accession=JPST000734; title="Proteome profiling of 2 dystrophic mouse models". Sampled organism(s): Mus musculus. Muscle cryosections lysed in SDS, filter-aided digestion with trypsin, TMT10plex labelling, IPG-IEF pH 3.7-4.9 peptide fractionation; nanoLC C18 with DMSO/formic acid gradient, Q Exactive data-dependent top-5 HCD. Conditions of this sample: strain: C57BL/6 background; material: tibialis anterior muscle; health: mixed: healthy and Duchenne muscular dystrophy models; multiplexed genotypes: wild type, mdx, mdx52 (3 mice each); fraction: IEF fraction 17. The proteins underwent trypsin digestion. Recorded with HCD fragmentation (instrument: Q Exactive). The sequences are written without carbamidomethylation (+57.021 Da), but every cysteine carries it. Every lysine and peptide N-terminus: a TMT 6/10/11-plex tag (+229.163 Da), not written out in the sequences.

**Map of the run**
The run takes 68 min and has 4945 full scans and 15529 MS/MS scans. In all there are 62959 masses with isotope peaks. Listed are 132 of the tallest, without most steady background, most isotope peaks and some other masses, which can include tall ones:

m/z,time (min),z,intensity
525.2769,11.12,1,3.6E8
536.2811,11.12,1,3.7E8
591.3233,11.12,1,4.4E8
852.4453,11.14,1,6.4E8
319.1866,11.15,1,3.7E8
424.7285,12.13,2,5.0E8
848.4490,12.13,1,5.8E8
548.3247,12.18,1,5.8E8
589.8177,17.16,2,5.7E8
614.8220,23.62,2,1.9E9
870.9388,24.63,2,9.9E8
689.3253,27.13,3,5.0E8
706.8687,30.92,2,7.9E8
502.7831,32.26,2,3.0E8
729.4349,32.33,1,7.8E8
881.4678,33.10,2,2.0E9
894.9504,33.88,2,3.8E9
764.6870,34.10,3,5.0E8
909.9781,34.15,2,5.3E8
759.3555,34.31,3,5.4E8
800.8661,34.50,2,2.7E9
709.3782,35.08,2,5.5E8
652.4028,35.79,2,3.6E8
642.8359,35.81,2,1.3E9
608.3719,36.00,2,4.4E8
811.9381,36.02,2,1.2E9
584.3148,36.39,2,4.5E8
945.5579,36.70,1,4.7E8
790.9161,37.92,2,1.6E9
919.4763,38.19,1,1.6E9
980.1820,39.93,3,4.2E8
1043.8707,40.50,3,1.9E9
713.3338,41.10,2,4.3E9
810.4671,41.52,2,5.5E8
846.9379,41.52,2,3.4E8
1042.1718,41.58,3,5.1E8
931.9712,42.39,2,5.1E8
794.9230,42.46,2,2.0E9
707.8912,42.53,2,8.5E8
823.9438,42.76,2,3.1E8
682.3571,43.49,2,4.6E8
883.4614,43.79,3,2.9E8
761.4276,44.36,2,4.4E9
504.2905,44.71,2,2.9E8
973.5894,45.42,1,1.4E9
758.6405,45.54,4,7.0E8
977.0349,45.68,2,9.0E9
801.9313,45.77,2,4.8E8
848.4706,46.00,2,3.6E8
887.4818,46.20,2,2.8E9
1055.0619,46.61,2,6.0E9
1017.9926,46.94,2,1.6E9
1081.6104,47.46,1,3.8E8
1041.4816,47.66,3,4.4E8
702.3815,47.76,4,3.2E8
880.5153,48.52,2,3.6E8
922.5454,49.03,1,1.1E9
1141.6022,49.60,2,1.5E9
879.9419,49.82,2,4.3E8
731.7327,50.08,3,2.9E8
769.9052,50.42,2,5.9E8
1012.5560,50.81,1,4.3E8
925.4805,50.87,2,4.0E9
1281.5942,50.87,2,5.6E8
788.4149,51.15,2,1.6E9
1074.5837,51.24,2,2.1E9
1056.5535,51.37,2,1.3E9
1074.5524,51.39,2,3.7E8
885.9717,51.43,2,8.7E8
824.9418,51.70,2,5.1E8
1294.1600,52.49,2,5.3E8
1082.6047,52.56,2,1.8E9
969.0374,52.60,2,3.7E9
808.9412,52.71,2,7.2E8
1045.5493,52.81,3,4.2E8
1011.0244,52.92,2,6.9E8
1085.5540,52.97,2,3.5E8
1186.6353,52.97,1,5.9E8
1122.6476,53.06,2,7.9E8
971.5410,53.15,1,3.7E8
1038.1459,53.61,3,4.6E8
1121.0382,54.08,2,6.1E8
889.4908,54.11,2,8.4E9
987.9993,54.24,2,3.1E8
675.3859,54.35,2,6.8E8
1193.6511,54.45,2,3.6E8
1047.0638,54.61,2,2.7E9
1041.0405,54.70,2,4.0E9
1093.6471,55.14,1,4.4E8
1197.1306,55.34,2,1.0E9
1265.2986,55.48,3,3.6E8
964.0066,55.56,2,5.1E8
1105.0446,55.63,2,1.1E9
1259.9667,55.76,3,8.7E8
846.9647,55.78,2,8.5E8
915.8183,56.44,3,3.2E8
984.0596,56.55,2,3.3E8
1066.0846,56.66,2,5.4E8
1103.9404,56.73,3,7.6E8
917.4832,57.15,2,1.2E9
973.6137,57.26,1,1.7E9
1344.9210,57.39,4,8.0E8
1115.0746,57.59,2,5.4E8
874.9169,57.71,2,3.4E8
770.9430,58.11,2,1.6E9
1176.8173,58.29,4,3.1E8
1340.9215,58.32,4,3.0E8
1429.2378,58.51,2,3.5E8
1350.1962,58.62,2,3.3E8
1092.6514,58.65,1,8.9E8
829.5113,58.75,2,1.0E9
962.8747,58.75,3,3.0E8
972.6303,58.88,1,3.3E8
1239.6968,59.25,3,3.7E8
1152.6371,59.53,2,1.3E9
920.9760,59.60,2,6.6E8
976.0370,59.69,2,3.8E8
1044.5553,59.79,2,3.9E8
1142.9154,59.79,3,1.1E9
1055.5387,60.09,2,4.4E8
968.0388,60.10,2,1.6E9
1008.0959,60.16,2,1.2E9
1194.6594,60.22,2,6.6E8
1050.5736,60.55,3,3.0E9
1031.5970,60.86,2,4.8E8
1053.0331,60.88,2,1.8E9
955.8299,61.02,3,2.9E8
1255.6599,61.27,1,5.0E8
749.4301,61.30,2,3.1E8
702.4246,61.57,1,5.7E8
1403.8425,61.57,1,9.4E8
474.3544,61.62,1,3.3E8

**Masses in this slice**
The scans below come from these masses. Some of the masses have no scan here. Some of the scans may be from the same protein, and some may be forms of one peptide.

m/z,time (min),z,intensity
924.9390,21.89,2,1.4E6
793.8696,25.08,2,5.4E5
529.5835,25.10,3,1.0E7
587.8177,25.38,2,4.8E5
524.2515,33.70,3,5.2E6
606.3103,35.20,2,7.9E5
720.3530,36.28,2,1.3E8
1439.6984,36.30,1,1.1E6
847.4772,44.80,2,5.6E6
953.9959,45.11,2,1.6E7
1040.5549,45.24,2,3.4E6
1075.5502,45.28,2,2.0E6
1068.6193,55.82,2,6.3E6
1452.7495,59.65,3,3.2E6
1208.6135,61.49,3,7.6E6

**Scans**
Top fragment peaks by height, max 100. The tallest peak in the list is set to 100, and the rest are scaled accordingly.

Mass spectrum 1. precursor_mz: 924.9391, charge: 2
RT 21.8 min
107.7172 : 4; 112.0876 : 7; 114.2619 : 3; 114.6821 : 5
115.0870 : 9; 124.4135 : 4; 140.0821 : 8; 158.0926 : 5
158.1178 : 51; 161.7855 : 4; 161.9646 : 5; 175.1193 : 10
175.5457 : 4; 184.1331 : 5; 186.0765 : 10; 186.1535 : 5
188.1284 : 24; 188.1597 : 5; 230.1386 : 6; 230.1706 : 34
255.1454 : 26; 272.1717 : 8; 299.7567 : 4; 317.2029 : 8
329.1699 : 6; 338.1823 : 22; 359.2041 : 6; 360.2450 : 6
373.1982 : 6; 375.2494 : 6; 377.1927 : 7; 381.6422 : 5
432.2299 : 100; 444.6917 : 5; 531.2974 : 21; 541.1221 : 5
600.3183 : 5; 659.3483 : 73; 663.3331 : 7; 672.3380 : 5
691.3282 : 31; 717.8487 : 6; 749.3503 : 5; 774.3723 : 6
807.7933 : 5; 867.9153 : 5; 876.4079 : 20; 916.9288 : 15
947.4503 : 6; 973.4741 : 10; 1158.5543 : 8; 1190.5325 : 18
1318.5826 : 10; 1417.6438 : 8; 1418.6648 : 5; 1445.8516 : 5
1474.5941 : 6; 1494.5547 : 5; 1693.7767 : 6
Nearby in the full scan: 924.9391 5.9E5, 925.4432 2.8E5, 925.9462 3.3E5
Leading candidate: SDVCGQAQDATQSPR [very strong]
Protein: Immunoglobulin-like and fibronectin type III domain-containing protein 1 (Igfn1, Q3KNY0)
Labelled peaks: y1 = 175.1193 | y2 = 272.1717 | y3 = 359.2041 | y6 = 659.3483 | y7 = 774.3723 | y9 = 973.4741 | y11 = 1158.5543 | y12 = 1318.5826 | y13 = 1417.6438 | b1 = 317.2029 | b2 = 432.2299 | b3 = 531.2974 | b4 = 691.3282 | b6 = 876.4079 | b7 = 947.4503 | b9 = 1190.5325 | y1-NH3 = 158.0926 | y2-NH3 = 255.1454 | a4 = 663.3331 | immonium R-NH3 = 112.0876 | whole tag = 230.1706

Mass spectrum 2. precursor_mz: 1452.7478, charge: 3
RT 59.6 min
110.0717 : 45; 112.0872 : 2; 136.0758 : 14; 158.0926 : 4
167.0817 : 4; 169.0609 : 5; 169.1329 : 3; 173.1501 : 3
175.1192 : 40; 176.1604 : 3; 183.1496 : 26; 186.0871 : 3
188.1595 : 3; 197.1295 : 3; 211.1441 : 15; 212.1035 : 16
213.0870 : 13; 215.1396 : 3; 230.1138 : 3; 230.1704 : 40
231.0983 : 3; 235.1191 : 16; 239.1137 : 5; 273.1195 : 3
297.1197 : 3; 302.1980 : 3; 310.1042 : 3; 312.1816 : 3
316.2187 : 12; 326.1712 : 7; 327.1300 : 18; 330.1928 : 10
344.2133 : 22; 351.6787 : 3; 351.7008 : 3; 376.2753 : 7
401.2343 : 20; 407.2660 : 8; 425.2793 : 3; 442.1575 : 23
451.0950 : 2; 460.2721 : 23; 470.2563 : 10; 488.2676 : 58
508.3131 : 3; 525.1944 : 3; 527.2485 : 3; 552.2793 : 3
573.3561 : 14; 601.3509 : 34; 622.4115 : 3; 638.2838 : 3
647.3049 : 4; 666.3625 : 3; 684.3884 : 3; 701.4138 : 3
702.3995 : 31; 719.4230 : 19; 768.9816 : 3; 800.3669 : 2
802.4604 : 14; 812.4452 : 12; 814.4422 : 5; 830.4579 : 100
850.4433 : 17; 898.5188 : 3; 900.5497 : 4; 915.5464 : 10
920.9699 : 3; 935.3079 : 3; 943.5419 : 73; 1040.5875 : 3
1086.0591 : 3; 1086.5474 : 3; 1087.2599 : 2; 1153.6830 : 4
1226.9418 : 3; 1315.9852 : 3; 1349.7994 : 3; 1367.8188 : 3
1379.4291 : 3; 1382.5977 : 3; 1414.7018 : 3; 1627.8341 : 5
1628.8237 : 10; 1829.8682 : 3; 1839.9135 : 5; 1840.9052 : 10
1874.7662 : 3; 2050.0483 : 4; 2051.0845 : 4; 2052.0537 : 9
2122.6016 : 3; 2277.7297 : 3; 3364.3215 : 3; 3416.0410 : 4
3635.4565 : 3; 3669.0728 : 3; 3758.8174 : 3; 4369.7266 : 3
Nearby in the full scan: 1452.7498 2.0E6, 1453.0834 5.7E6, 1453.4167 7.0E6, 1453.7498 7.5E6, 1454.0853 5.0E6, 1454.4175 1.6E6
Leading candidate: NGSITQIPILTM(ox)PNDDITHPIPDLTGYITEGQIYVDR [strong]
Protein: V-type proton ATPase subunit B, brain isoform (Atp6v1b2, P62814)
Labelled peaks: y1 = 175.1192 | y4 = 552.2793 | y7 = 850.4433 | y14 = 1627.8341 | y16 = 1839.9135 | y18 = 2050.0483 | b1 = 344.2133 | b2 = 401.2343 | b3 = 488.2676 | b4 = 601.3509 | b5 = 702.3995 | b6 = 830.4579 | b7 = 943.5419 | b8 = 1040.5875 | b9 = 1153.6830 | b11 = 1367.8188 | y1-NH3 = 158.0926 | y2-NH3 = 273.1195 | b3-H2O = 470.2563 | b5-H2O = 684.3884 | b6-H2O = 812.4452 | b11-H2O = 1349.7994 | b17-H2O = 2051.0845 | b17-NH3 = 2052.0537 | a1 = 316.2187 | a3 = 460.2721 | a4 = 573.3561 | a6 = 802.4604 | a7 = 915.5464 | int. IP-CO = 183.1496 | int. GQ = 186.0871 | int. IT-H2O = 197.1295 | int. IP = 211.1441 | int. PN = 212.1035 | int. PD = 213.0870 | int. IT = 215.1396 | int. TQ = 230.1138 | int. TE = 231.0983 | int. HP = 235.1191 | int. TH = 239.1137 | int. IPD = 326.1712 | int. PND = 327.1300 | int. PILT = 425.2793 | int. PNDD = 442.1575 | int. PDLTGY = 647.3049 | immonium H = 110.0717 | immonium R-NH3 = 112.0872 | immonium Y = 136.0758 | whole tag = 230.1704 | y16 13C = 1840.9052

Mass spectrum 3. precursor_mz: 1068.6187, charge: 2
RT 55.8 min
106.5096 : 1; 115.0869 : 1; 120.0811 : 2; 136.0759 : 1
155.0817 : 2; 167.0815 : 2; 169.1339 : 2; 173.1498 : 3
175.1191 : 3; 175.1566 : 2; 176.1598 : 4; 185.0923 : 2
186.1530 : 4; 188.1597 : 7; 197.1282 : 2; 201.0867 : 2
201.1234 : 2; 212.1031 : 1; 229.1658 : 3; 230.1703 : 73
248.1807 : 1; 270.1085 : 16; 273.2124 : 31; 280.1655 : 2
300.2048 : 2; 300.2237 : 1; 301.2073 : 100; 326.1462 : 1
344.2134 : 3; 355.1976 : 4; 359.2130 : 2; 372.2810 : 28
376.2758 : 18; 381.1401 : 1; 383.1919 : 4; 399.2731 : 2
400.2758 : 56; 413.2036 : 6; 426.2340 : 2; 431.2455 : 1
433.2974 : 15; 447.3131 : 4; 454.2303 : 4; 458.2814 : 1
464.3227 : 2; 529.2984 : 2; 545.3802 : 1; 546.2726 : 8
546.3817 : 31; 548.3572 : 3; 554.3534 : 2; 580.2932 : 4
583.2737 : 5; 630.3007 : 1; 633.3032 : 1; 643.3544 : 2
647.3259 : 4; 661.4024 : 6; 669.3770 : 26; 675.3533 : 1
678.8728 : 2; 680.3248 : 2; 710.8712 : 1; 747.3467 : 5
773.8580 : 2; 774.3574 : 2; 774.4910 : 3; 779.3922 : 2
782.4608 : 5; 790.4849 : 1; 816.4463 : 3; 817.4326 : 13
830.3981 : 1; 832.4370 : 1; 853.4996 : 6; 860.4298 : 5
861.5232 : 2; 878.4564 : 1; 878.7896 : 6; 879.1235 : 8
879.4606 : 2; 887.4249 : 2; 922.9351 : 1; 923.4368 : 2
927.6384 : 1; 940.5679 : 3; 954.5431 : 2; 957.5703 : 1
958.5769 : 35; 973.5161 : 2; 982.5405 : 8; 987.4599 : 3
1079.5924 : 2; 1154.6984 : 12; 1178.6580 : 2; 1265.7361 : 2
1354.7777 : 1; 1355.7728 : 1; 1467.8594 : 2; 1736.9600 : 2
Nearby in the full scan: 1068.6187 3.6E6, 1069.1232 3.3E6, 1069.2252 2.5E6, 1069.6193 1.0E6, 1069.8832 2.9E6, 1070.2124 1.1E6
Leading candidate: AVPGDLAEPVPSLDLGK [very strong]
Protein: Myozenin-3 (Myoz3, Q8R4E4)
Labelled peaks: y1 = 376.2758 | y2 = 433.2974 | y3 = 546.3817 | y4 = 661.4024 | y5 = 774.4910 | y6 = 861.5232 | y7 = 958.5769 | y9 = 1154.6984 | y11 = 1354.7777 | y12 = 1467.8594 | y15 = 1736.9600 | b1 = 301.2073 | b2 = 400.2758 | b4 = 554.3534 | b5 = 669.3770 | b6 = 782.4608 | b7 = 853.4996 | b8 = 982.5405 | b9 = 1079.5924 | b10 = 1178.6580 | y7-H2O = 940.5679 | y10-H2O = 1265.7361 | a1 = 273.2124 | a2 = 372.2810 | a8 = 954.5431 | int. PG = 155.0817 | int. PS-H2O = 167.0815 | int. VP-CO = 169.1339 | int. PS = 185.0923 | int. VP = 197.1282 | int. AE = 201.0867 | int. SL = 201.1234 | int. PGD = 270.1085 | int. PGDL = 383.1919 | int. PSLD = 413.2036 | int. PGDLA = 454.2303 | int. PGDLAE = 583.2737 | whole tag = 230.1703 | y11 13C = 1355.7728

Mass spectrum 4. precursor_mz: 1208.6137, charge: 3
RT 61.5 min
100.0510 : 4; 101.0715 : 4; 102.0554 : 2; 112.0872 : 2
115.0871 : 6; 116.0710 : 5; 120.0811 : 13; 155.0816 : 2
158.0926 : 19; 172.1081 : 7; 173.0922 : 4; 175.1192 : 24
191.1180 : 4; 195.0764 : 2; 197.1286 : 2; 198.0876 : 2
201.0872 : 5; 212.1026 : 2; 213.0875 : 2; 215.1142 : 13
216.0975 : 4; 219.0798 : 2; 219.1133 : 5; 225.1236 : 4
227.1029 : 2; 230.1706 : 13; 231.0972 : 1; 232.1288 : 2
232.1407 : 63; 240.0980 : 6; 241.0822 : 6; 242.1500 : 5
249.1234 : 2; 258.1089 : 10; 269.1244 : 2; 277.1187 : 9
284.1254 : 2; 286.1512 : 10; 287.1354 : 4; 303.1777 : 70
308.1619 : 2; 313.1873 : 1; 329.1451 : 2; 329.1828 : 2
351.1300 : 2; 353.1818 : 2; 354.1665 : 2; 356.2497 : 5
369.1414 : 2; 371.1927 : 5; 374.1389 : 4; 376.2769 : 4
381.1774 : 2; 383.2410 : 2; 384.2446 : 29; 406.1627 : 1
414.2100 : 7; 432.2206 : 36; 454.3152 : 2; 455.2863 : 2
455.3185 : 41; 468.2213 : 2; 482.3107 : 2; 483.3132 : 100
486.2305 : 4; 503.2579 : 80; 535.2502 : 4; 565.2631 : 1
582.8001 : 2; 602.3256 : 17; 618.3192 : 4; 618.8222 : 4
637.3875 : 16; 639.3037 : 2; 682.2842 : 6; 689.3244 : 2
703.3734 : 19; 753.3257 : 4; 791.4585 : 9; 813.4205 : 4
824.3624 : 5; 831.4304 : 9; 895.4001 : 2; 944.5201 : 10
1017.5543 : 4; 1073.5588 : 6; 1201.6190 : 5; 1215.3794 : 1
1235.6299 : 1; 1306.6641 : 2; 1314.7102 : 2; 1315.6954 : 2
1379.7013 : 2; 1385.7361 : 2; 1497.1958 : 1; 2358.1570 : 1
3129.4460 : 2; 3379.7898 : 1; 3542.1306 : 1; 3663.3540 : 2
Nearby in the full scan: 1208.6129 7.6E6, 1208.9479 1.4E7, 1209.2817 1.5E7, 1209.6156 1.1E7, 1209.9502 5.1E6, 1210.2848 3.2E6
Leading candidate: PGVPGPGPEM(ox)AAAFEEQLSQALQELQTVAEAGR [very strong]
Protein: Smoothelin (Smtn, A0AAQ4VMU7)
Labelled peaks: y1 = 175.1192 | y2 = 232.1407 | y3 = 303.1777 | y4 = 432.2206 | y5 = 503.2579 | y6 = 602.3256 | y7 = 703.3734 | y8 = 831.4304 | y9 = 944.5201 | y10 = 1073.5588 | y11 = 1201.6190 | y12 = 1314.7102 | y13 = 1385.7361 | b2 = 384.2446 | b3 = 483.3132 | b5 = 637.3875 | b7 = 791.4585 | b9 = 1017.5543 | b11 = 1235.6299 | b12 = 1306.6641 | y1-NH3 = 158.0926 | y2-NH3 = 215.1142 | y3-NH3 = 286.1512 | y4-H2O = 414.2100 | y5-NH3 = 486.2305 | y8-H2O = 813.4205 | a2 = 356.2497 | a3 = 455.3185 | int. PG = 155.0816 | int. AE-CO = 173.0922 | int. AF-CO = 191.1180 | int. VP = 197.1286 | int. SQ-H2O = 198.0876 | int. AE = 201.0872 | int. GPG = 212.1026 | int. SQ = 216.0975 | int. M(ox)A = 219.0798 | int. AF = 219.1133 | int. PE = 227.1029 | int. EQ-H2O = 240.0980 | int. QL = 242.1500 | int. FE-CO = 249.1234 | int. EQ = 258.1089 | int. SQA-H2O = 269.1244 | int. FE = 277.1187 | int. GPE = 284.1254 | int. SQA = 287.1354 | int. QAL = 313.1873 | int. AEAG = 329.1451 | int. QLS = 329.1828 | int. EQL-H2O = 353.1818 | int. EQL = 371.1927 | int. PEM(ox) = 374.1389 | int. PGPE = 381.1774 | int. FEE = 406.1627 | int. PGPGPE = 535.2502 | immonium Q = 101.0715 | immonium E = 102.0554 | immonium R-NH3 = 112.0872 | immonium F = 120.0811 | whole tag = 230.1706

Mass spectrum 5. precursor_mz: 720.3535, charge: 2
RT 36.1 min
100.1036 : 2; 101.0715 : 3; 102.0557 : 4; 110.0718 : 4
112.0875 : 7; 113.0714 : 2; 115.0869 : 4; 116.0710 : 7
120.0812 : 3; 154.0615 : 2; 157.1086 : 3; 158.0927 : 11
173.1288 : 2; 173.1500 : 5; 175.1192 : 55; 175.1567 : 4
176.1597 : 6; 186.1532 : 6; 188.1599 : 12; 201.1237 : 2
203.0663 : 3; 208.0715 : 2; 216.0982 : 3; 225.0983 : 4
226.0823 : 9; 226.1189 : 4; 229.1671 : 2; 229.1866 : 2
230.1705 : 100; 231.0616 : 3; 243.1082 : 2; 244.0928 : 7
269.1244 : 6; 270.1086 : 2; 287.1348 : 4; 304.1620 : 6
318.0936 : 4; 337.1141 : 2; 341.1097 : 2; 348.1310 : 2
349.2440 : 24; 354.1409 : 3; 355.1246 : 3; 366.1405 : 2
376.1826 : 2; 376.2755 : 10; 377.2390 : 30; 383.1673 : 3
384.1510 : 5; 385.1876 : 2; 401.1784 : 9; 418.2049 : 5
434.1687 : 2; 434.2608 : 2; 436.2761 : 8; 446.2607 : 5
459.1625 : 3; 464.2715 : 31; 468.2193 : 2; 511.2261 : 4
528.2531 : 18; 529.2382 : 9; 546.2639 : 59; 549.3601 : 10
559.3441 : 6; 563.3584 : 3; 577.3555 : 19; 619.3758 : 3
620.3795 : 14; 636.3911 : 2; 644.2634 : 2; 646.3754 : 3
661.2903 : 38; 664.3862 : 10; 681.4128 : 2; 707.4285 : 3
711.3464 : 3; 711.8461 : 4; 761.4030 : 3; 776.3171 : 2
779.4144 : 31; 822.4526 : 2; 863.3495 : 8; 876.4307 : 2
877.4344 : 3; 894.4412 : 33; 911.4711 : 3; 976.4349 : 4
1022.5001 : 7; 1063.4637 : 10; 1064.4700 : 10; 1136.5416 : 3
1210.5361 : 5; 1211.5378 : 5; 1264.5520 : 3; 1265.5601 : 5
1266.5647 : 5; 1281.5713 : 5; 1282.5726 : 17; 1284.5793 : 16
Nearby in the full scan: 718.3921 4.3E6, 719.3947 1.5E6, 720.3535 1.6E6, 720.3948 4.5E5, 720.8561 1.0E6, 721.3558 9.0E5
Leading candidate: FSLSDDQNER [very strong]
Protein: Microtubule-associated protein (Map4, A0A0G2JFH2)
Labelled peaks: y1 = 175.1192 | y2 = 304.1620 | y3 = 418.2049 | y4 = 546.2639 | y5 = 661.2903 | y6 = 776.3171 | y7 = 863.3495 | y8 = 976.4349 | y9 = 1063.4637 | b1 = 377.2390 | b2 = 464.2715 | b3 = 577.3555 | b4 = 664.3862 | b5 = 779.4144 | b6 = 894.4412 | b7 = 1022.5001 | b8 = 1136.5416 | y1-H2O = 157.1086 | y1-NH3 = 158.0927 | y2-NH3 = 287.1348 | y3-NH3 = 401.1784 | y4-H2O = 528.2531 | y4-NH3 = 529.2382 | y5-NH3 = 644.2634 | b2-H2O = 446.2607 | b3-H2O = 559.3441 | b4-H2O = 646.3754 | b5-H2O = 761.4030 | b6-H2O = 876.4307 | a1 = 349.2440 | a2 = 436.2761 | a3 = 549.3601 | a4 = 636.3911 | precursor-H2O(2+) = 711.3464 | precursor-NH3(2+) = 711.8461 | int. SL-CO = 173.1288 | int. SL = 201.1237 | int. SD = 203.0663 | int. DQ-CO = 216.0982 | int. DD = 231.0616 | int. QN = 243.1082 | int. DQ = 244.0928 | int. SDD = 318.0936 | immonium Q = 101.0715 | immonium E = 102.0557 | immonium R-NH3 = 112.0875 | immonium F = 120.0812 | whole tag = 230.1705 | y9 13C = 1064.4700

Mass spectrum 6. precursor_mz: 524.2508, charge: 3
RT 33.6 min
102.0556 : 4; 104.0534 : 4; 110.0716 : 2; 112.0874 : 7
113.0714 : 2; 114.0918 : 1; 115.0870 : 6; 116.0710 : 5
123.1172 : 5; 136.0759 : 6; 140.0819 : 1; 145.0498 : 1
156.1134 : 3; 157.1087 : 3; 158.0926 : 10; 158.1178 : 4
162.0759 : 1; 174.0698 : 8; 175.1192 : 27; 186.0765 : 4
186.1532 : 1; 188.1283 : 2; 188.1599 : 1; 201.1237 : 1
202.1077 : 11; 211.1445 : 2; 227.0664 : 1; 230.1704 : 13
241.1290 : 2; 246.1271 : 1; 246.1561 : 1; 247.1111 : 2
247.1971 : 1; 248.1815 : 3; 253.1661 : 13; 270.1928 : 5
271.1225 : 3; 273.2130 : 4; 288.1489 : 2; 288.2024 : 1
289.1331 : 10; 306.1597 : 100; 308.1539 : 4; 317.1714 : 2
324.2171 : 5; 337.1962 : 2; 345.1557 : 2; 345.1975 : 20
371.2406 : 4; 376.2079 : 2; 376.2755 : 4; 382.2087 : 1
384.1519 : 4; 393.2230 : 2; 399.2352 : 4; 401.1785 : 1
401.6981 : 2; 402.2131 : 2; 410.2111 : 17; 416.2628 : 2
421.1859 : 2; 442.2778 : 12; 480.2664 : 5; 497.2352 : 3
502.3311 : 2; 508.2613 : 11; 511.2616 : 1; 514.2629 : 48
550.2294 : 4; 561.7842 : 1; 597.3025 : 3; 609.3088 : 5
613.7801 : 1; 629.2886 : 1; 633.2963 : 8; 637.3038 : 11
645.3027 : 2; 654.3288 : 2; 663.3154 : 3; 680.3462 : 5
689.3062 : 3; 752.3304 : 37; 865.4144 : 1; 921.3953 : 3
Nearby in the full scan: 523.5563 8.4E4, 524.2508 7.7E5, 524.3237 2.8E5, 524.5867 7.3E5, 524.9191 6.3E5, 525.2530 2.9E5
Leading candidate: DYEDLREDMR [very strong]
Protein: Laminin subunit gamma-1 (Lamc1, P02468)
Labelled peaks: y1 = 175.1192 | y2 = 306.1597 | y3 = 421.1859 | y4 = 550.2294 | y6(2+) = 410.2111 | y9(2+) = 613.7801 | b1 = 345.1975 | b2 = 508.2613 | b3 = 637.3038 | b4 = 752.3304 | b5 = 865.4144 | b6(2+) = 511.2616 | b8(2+) = 633.2963 | y1-H2O = 157.1087 | y1-NH3 = 158.0926 | y2-H2O = 288.1489 | y2-NH3 = 289.1331 | y5-NH3 = 689.3062 | y5-NH3(2+) = 345.1557 | y6-NH3(2+) = 401.6981 | a2 = 480.2664 | a3 = 609.3088 | int. LR = 270.1928 | int. LRE = 399.2352 | int. RED = 401.1785 | int. EDLR = 514.2629 | immonium E = 102.0556 | immonium M = 104.0534 | immonium R-NH3 = 112.0874 | immonium Y = 136.0759 | whole tag = 230.1704

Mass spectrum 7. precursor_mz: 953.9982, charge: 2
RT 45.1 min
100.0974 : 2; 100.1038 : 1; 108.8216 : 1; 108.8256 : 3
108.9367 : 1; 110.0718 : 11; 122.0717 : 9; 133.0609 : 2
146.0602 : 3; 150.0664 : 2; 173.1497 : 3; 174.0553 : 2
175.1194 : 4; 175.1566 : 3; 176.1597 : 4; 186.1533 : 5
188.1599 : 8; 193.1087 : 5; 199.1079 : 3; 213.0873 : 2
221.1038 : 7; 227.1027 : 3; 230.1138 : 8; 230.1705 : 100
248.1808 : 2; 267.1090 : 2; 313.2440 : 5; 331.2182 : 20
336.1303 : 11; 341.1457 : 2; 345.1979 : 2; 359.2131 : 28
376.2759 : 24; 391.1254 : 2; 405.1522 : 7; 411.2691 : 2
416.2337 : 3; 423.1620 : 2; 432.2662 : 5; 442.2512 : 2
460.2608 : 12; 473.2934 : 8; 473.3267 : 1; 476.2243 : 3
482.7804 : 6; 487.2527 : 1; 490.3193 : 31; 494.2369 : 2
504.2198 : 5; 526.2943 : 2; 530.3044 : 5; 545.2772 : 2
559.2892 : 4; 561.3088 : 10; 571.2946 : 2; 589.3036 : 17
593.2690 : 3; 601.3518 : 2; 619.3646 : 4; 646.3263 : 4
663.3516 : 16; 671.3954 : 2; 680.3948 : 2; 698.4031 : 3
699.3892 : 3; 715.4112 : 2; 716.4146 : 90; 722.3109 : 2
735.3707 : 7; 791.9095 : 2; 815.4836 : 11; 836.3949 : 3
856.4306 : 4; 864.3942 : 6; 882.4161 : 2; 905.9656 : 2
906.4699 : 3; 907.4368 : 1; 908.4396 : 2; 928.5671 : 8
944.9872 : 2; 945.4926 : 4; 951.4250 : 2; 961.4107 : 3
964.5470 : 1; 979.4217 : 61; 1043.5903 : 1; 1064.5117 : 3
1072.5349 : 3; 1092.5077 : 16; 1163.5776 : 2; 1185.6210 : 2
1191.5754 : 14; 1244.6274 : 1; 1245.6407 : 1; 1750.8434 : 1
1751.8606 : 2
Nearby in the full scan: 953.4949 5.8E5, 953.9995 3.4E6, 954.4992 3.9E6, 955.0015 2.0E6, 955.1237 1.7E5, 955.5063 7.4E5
Leading candidate: ETEGW(diox)DIVPENK [strong]
Protein: Aspartyl aminopeptidase (Dnpep, Q9Z2W0)
Labelled peaks: y1 = 376.2759 | y2 = 490.3193 | y3 = 619.3646 | y4 = 716.4146 | y5 = 815.4836 | y6 = 928.5671 | y7 = 1043.5903 | b1 = 359.2131 | b2 = 460.2608 | b3 = 589.3036 | b4 = 646.3263 | b5 = 864.3942 | b6 = 979.4217 | b7 = 1092.5077 | b8 = 1191.5754 | y2-NH3 = 473.2934 | y3-H2O = 601.3518 | y4-H2O = 698.4031 | y4-NH3 = 699.3892 | y8-NH3 = 1244.6274 | b2-H2O = 442.2512 | b3-H2O = 571.2946 | b6-H2O = 961.4107 | a1 = 331.2182 | a2 = 432.2662 | a3 = 561.3088 | a5 = 836.3949 | a6 = 951.4250 | a7 = 1064.5117 | a8 = 1163.5776 | precursor-H2O(2+) = 944.9872 | int. PE-CO = 199.1079 | int. PE = 227.1027 | int. PEN = 341.1457 | int. GW(diox)D = 391.1254 | whole tag = 230.1705 | precursor-H2O(2+) 13C = 945.4926 | y8-NH3 13C = 1245.6407

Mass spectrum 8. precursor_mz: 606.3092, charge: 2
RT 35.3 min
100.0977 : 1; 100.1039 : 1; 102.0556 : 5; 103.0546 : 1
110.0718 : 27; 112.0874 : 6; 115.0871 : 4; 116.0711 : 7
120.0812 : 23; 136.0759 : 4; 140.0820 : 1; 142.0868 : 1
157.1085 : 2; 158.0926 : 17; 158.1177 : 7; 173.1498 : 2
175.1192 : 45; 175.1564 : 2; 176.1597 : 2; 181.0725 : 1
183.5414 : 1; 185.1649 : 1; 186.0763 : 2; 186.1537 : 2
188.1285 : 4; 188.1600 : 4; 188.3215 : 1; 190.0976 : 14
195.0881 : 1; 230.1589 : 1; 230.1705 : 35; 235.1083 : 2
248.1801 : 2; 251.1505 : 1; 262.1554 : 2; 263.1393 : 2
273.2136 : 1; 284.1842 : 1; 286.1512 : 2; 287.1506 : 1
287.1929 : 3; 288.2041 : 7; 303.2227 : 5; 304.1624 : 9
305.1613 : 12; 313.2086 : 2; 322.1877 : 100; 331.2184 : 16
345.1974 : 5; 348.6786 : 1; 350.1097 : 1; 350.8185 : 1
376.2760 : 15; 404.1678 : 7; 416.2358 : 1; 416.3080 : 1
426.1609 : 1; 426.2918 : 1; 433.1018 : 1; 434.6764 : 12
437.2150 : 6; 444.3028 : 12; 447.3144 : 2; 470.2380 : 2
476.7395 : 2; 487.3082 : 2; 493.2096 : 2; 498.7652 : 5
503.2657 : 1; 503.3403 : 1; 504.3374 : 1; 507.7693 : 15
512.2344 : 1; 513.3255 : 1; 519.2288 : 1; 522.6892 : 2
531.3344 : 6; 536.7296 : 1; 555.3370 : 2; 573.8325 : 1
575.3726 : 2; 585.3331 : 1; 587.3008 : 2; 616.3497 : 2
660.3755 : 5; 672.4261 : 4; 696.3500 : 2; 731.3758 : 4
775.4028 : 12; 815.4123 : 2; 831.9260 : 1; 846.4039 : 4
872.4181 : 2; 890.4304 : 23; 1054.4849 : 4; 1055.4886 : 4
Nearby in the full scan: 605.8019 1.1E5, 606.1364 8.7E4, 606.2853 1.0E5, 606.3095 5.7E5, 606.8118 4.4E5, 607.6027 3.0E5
Leading candidate: TLSEDDFR [very strong]
Protein: Sodium channel protein type 7 subunit alpha (Scn7a, B1AYL1)
Labelled peaks: y1 = 175.1192 | y2 = 322.1877 | y3 = 437.2150 | b1 = 331.2184 | b2 = 444.3028 | b3 = 531.3344 | b4 = 660.3755 | b5 = 775.4028 | b6 = 890.4304 | y1-H2O = 157.1085 | y1-NH3 = 158.0926 | y2-NH3 = 305.1613 | b2-H2O = 426.2918 | b3-H2O = 513.3255 | b6-H2O = 872.4181 | a1 = 303.2227 | a2 = 416.3080 | a3 = 503.3403 | immonium E = 102.0556 | immonium R-NH3 = 112.0874 | immonium F = 120.0812 | whole tag = 230.1705

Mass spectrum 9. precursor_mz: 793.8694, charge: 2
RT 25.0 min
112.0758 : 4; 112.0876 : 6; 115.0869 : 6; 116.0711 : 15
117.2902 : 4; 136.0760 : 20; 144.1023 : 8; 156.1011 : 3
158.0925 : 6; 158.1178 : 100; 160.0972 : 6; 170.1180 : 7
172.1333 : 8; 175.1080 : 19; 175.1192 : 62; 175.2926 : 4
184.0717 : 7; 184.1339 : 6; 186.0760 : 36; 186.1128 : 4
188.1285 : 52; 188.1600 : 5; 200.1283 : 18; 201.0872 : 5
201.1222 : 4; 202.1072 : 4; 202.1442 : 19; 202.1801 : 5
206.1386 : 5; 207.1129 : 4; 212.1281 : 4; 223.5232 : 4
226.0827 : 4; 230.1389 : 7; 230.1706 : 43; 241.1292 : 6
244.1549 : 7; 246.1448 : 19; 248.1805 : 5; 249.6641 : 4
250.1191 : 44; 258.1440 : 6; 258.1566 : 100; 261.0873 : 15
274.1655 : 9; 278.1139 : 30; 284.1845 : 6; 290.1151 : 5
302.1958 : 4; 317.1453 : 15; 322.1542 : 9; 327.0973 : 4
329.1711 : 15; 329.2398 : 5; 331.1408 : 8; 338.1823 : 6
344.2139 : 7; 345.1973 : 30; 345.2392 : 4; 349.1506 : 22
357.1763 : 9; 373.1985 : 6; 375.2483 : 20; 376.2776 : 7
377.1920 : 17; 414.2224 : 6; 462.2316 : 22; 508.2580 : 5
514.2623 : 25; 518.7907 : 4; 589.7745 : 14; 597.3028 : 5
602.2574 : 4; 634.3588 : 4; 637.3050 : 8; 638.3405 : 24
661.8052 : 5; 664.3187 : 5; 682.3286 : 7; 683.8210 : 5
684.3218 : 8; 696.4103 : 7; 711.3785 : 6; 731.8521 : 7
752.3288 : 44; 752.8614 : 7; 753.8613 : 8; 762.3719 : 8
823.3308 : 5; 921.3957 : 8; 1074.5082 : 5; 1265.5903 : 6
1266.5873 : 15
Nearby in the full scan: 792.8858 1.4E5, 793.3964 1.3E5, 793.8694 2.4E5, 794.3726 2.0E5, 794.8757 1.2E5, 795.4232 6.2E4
Against scan 6, this peptide measures about 15.99 Da heavier. Shared peaks include that scan's b1, b2, b3, b4 and y1. Moved by the same mass: scan 6's y2 to 322.1542.
Leading candidate: DYEDLREDM(ox)R [strong]
Protein: Laminin subunit gamma-1 (Lamc1, P02468)
Labelled peaks: y1 = 175.1192 | y2 = 322.1542 | b1 = 345.1973 | b2 = 508.2580 | b3 = 637.3050 | b4 = 752.3288 | b8 = 1265.5903 | y1-NH3 = 158.0925 | y2-CH4SO = 258.1566 | immonium R-NH3 = 112.0876 | immonium Y = 136.0760 | whole tag = 230.1706

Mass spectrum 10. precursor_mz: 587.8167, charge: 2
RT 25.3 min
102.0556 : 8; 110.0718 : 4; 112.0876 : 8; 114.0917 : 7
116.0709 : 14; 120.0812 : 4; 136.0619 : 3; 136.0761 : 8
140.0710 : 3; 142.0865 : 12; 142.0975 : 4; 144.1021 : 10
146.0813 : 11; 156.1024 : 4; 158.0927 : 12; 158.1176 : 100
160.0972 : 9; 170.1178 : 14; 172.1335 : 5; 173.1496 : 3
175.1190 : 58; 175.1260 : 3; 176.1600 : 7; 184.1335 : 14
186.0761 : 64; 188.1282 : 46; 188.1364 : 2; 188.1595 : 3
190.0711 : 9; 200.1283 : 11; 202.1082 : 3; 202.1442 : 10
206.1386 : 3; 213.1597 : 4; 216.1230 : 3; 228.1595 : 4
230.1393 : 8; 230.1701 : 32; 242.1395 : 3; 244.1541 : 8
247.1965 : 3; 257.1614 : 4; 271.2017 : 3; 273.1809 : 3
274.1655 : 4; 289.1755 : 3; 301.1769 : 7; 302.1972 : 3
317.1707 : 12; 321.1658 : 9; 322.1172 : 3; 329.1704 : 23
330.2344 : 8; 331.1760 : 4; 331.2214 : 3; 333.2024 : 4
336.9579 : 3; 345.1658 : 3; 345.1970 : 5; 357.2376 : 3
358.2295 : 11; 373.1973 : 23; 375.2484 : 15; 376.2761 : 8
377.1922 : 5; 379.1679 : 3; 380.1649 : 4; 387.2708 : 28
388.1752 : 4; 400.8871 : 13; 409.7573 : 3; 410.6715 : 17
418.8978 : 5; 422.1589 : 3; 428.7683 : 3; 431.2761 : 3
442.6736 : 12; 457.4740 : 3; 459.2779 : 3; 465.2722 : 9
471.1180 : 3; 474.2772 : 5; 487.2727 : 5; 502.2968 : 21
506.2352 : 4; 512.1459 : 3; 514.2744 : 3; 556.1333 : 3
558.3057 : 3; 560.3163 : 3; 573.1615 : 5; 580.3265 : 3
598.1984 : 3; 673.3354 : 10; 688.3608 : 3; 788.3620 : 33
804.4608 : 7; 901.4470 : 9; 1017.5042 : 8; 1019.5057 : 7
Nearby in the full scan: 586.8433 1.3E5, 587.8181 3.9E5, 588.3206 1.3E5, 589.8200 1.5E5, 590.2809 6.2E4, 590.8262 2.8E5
Leading candidate: QEADDIVR [very strong]
Protein: Laminin subunit gamma-1 (Lamc1, P02468)
Labelled peaks: y1 = 175.1190 | y3 = 387.2708 | y4 = 502.2968 | y6 = 688.3608 | b1 = 358.2295 | b2 = 487.2727 | b3 = 558.3057 | b4 = 673.3354 | b5 = 788.3620 | b6 = 901.4470 | y1-NH3 = 158.0927 | y2-NH3 = 257.1614 | a1 = 330.2344 | a2 = 459.2779 | immonium E = 102.0556 | immonium R-NH3 = 112.0876 | whole tag = 230.1701

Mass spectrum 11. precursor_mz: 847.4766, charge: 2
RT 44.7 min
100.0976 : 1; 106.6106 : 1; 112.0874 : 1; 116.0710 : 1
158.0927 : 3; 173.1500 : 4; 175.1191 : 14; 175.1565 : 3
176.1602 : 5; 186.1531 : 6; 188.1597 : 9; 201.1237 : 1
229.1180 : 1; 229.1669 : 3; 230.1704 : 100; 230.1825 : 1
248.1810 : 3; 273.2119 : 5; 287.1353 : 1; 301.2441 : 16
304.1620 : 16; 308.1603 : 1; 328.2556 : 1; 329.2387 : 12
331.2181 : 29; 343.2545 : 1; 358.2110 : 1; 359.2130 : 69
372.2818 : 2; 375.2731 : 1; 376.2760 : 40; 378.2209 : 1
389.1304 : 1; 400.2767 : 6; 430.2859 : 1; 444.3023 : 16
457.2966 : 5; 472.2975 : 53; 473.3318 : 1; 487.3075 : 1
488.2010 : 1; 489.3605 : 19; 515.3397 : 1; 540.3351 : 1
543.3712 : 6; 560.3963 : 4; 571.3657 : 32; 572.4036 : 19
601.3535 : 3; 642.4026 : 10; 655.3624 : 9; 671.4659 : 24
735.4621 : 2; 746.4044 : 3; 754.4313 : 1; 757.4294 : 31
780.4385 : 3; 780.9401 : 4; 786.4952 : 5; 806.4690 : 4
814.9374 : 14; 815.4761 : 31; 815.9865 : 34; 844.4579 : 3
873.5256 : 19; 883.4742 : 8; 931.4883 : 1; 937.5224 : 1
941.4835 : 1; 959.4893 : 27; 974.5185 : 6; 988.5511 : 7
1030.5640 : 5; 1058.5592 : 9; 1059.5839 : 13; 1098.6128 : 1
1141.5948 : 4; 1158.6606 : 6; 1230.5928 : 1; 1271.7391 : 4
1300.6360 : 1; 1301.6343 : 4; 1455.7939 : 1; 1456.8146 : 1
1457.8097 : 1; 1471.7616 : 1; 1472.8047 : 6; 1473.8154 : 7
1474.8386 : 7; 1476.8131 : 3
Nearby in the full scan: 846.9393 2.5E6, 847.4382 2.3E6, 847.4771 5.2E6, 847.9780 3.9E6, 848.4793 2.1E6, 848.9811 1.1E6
Leading candidate: EIVADSDVM(ox)LK [very strong]
Protein: Cytosolic 5'-nucleotidase 3A (Nt5c3a, Q9D020)
Labelled peaks: y1 = 376.2760 | y2 = 489.3605 | y4 = 735.4621 | y6 = 937.5224 | b1 = 359.2130 | b2 = 472.2975 | b3 = 571.3657 | b4 = 642.4026 | b5 = 757.4294 | b6 = 844.4579 | b7 = 959.4893 | b8 = 1058.5592 | y4-CH4SO = 671.4659 | y5-CH4SO = 786.4952 | y6-CH4SO = 873.5256 | y7-CH4SO = 988.5511 | y8-CH4SO = 1059.5839 | y9-CH4SO = 1158.6606 | y10-CH4SO = 1271.7391 | b7-H2O = 941.4835 | b9-CH4SO = 1141.5948 | a1 = 331.2181 | a2 = 444.3023 | a3 = 543.3712 | a7 = 931.4883 | a8 = 1030.5640 | precursor-CH4SO(2+) = 815.4761 | int. ADSD = 389.1304 | whole tag = 230.1704

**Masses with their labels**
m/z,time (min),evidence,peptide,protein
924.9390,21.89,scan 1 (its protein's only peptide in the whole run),SDVCGQAQDATQSPR,Igfn1 (rests on one peptide)
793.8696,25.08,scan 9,DYEDLREDM(ox)R,Lamc1
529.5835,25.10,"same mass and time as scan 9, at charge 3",DYEDLREDM(ox)R,Lamc1
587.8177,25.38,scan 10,QEADDIVR,Lamc1
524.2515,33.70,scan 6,DYEDLREDMR,Lamc1
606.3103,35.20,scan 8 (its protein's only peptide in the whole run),TLSEDDFR,Scn7a (rests on one peptide)
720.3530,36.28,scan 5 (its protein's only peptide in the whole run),FSLSDDQNER,Map4 (rests on one peptide)
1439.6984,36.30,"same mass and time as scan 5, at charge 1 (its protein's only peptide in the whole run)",FSLSDDQNER,Map4 (rests on one peptide)
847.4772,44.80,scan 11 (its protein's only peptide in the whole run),EIVADSDVM(ox)LK,Nt5c3a (rests on one peptide)
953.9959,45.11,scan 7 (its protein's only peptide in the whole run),ETEGW(diox)DIVPENK,Dnpep (rests on one peptide)
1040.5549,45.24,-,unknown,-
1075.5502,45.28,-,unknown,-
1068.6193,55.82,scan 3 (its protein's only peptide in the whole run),AVPGDLAEPVPSLDLGK,Myoz3 (rests on one peptide)
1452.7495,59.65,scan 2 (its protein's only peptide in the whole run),NGSITQIPILTM(ox)PNDDITHPIPDLTGYITEGQIYVDR,Atp6v1b2 (rests on one peptide)
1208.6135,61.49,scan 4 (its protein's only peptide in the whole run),PGVPGPGPEM(ox)AAAFEEQLSQALQELQTVAEAGR,Smtn (rests on one peptide)

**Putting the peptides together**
- Scans 6, 9 and 10: 2 peptides of Laminin subunit gamma-1 (Lamc1, P02468). These scans cover residues 1190-1197 and 1304-1313 of its 1607 residues.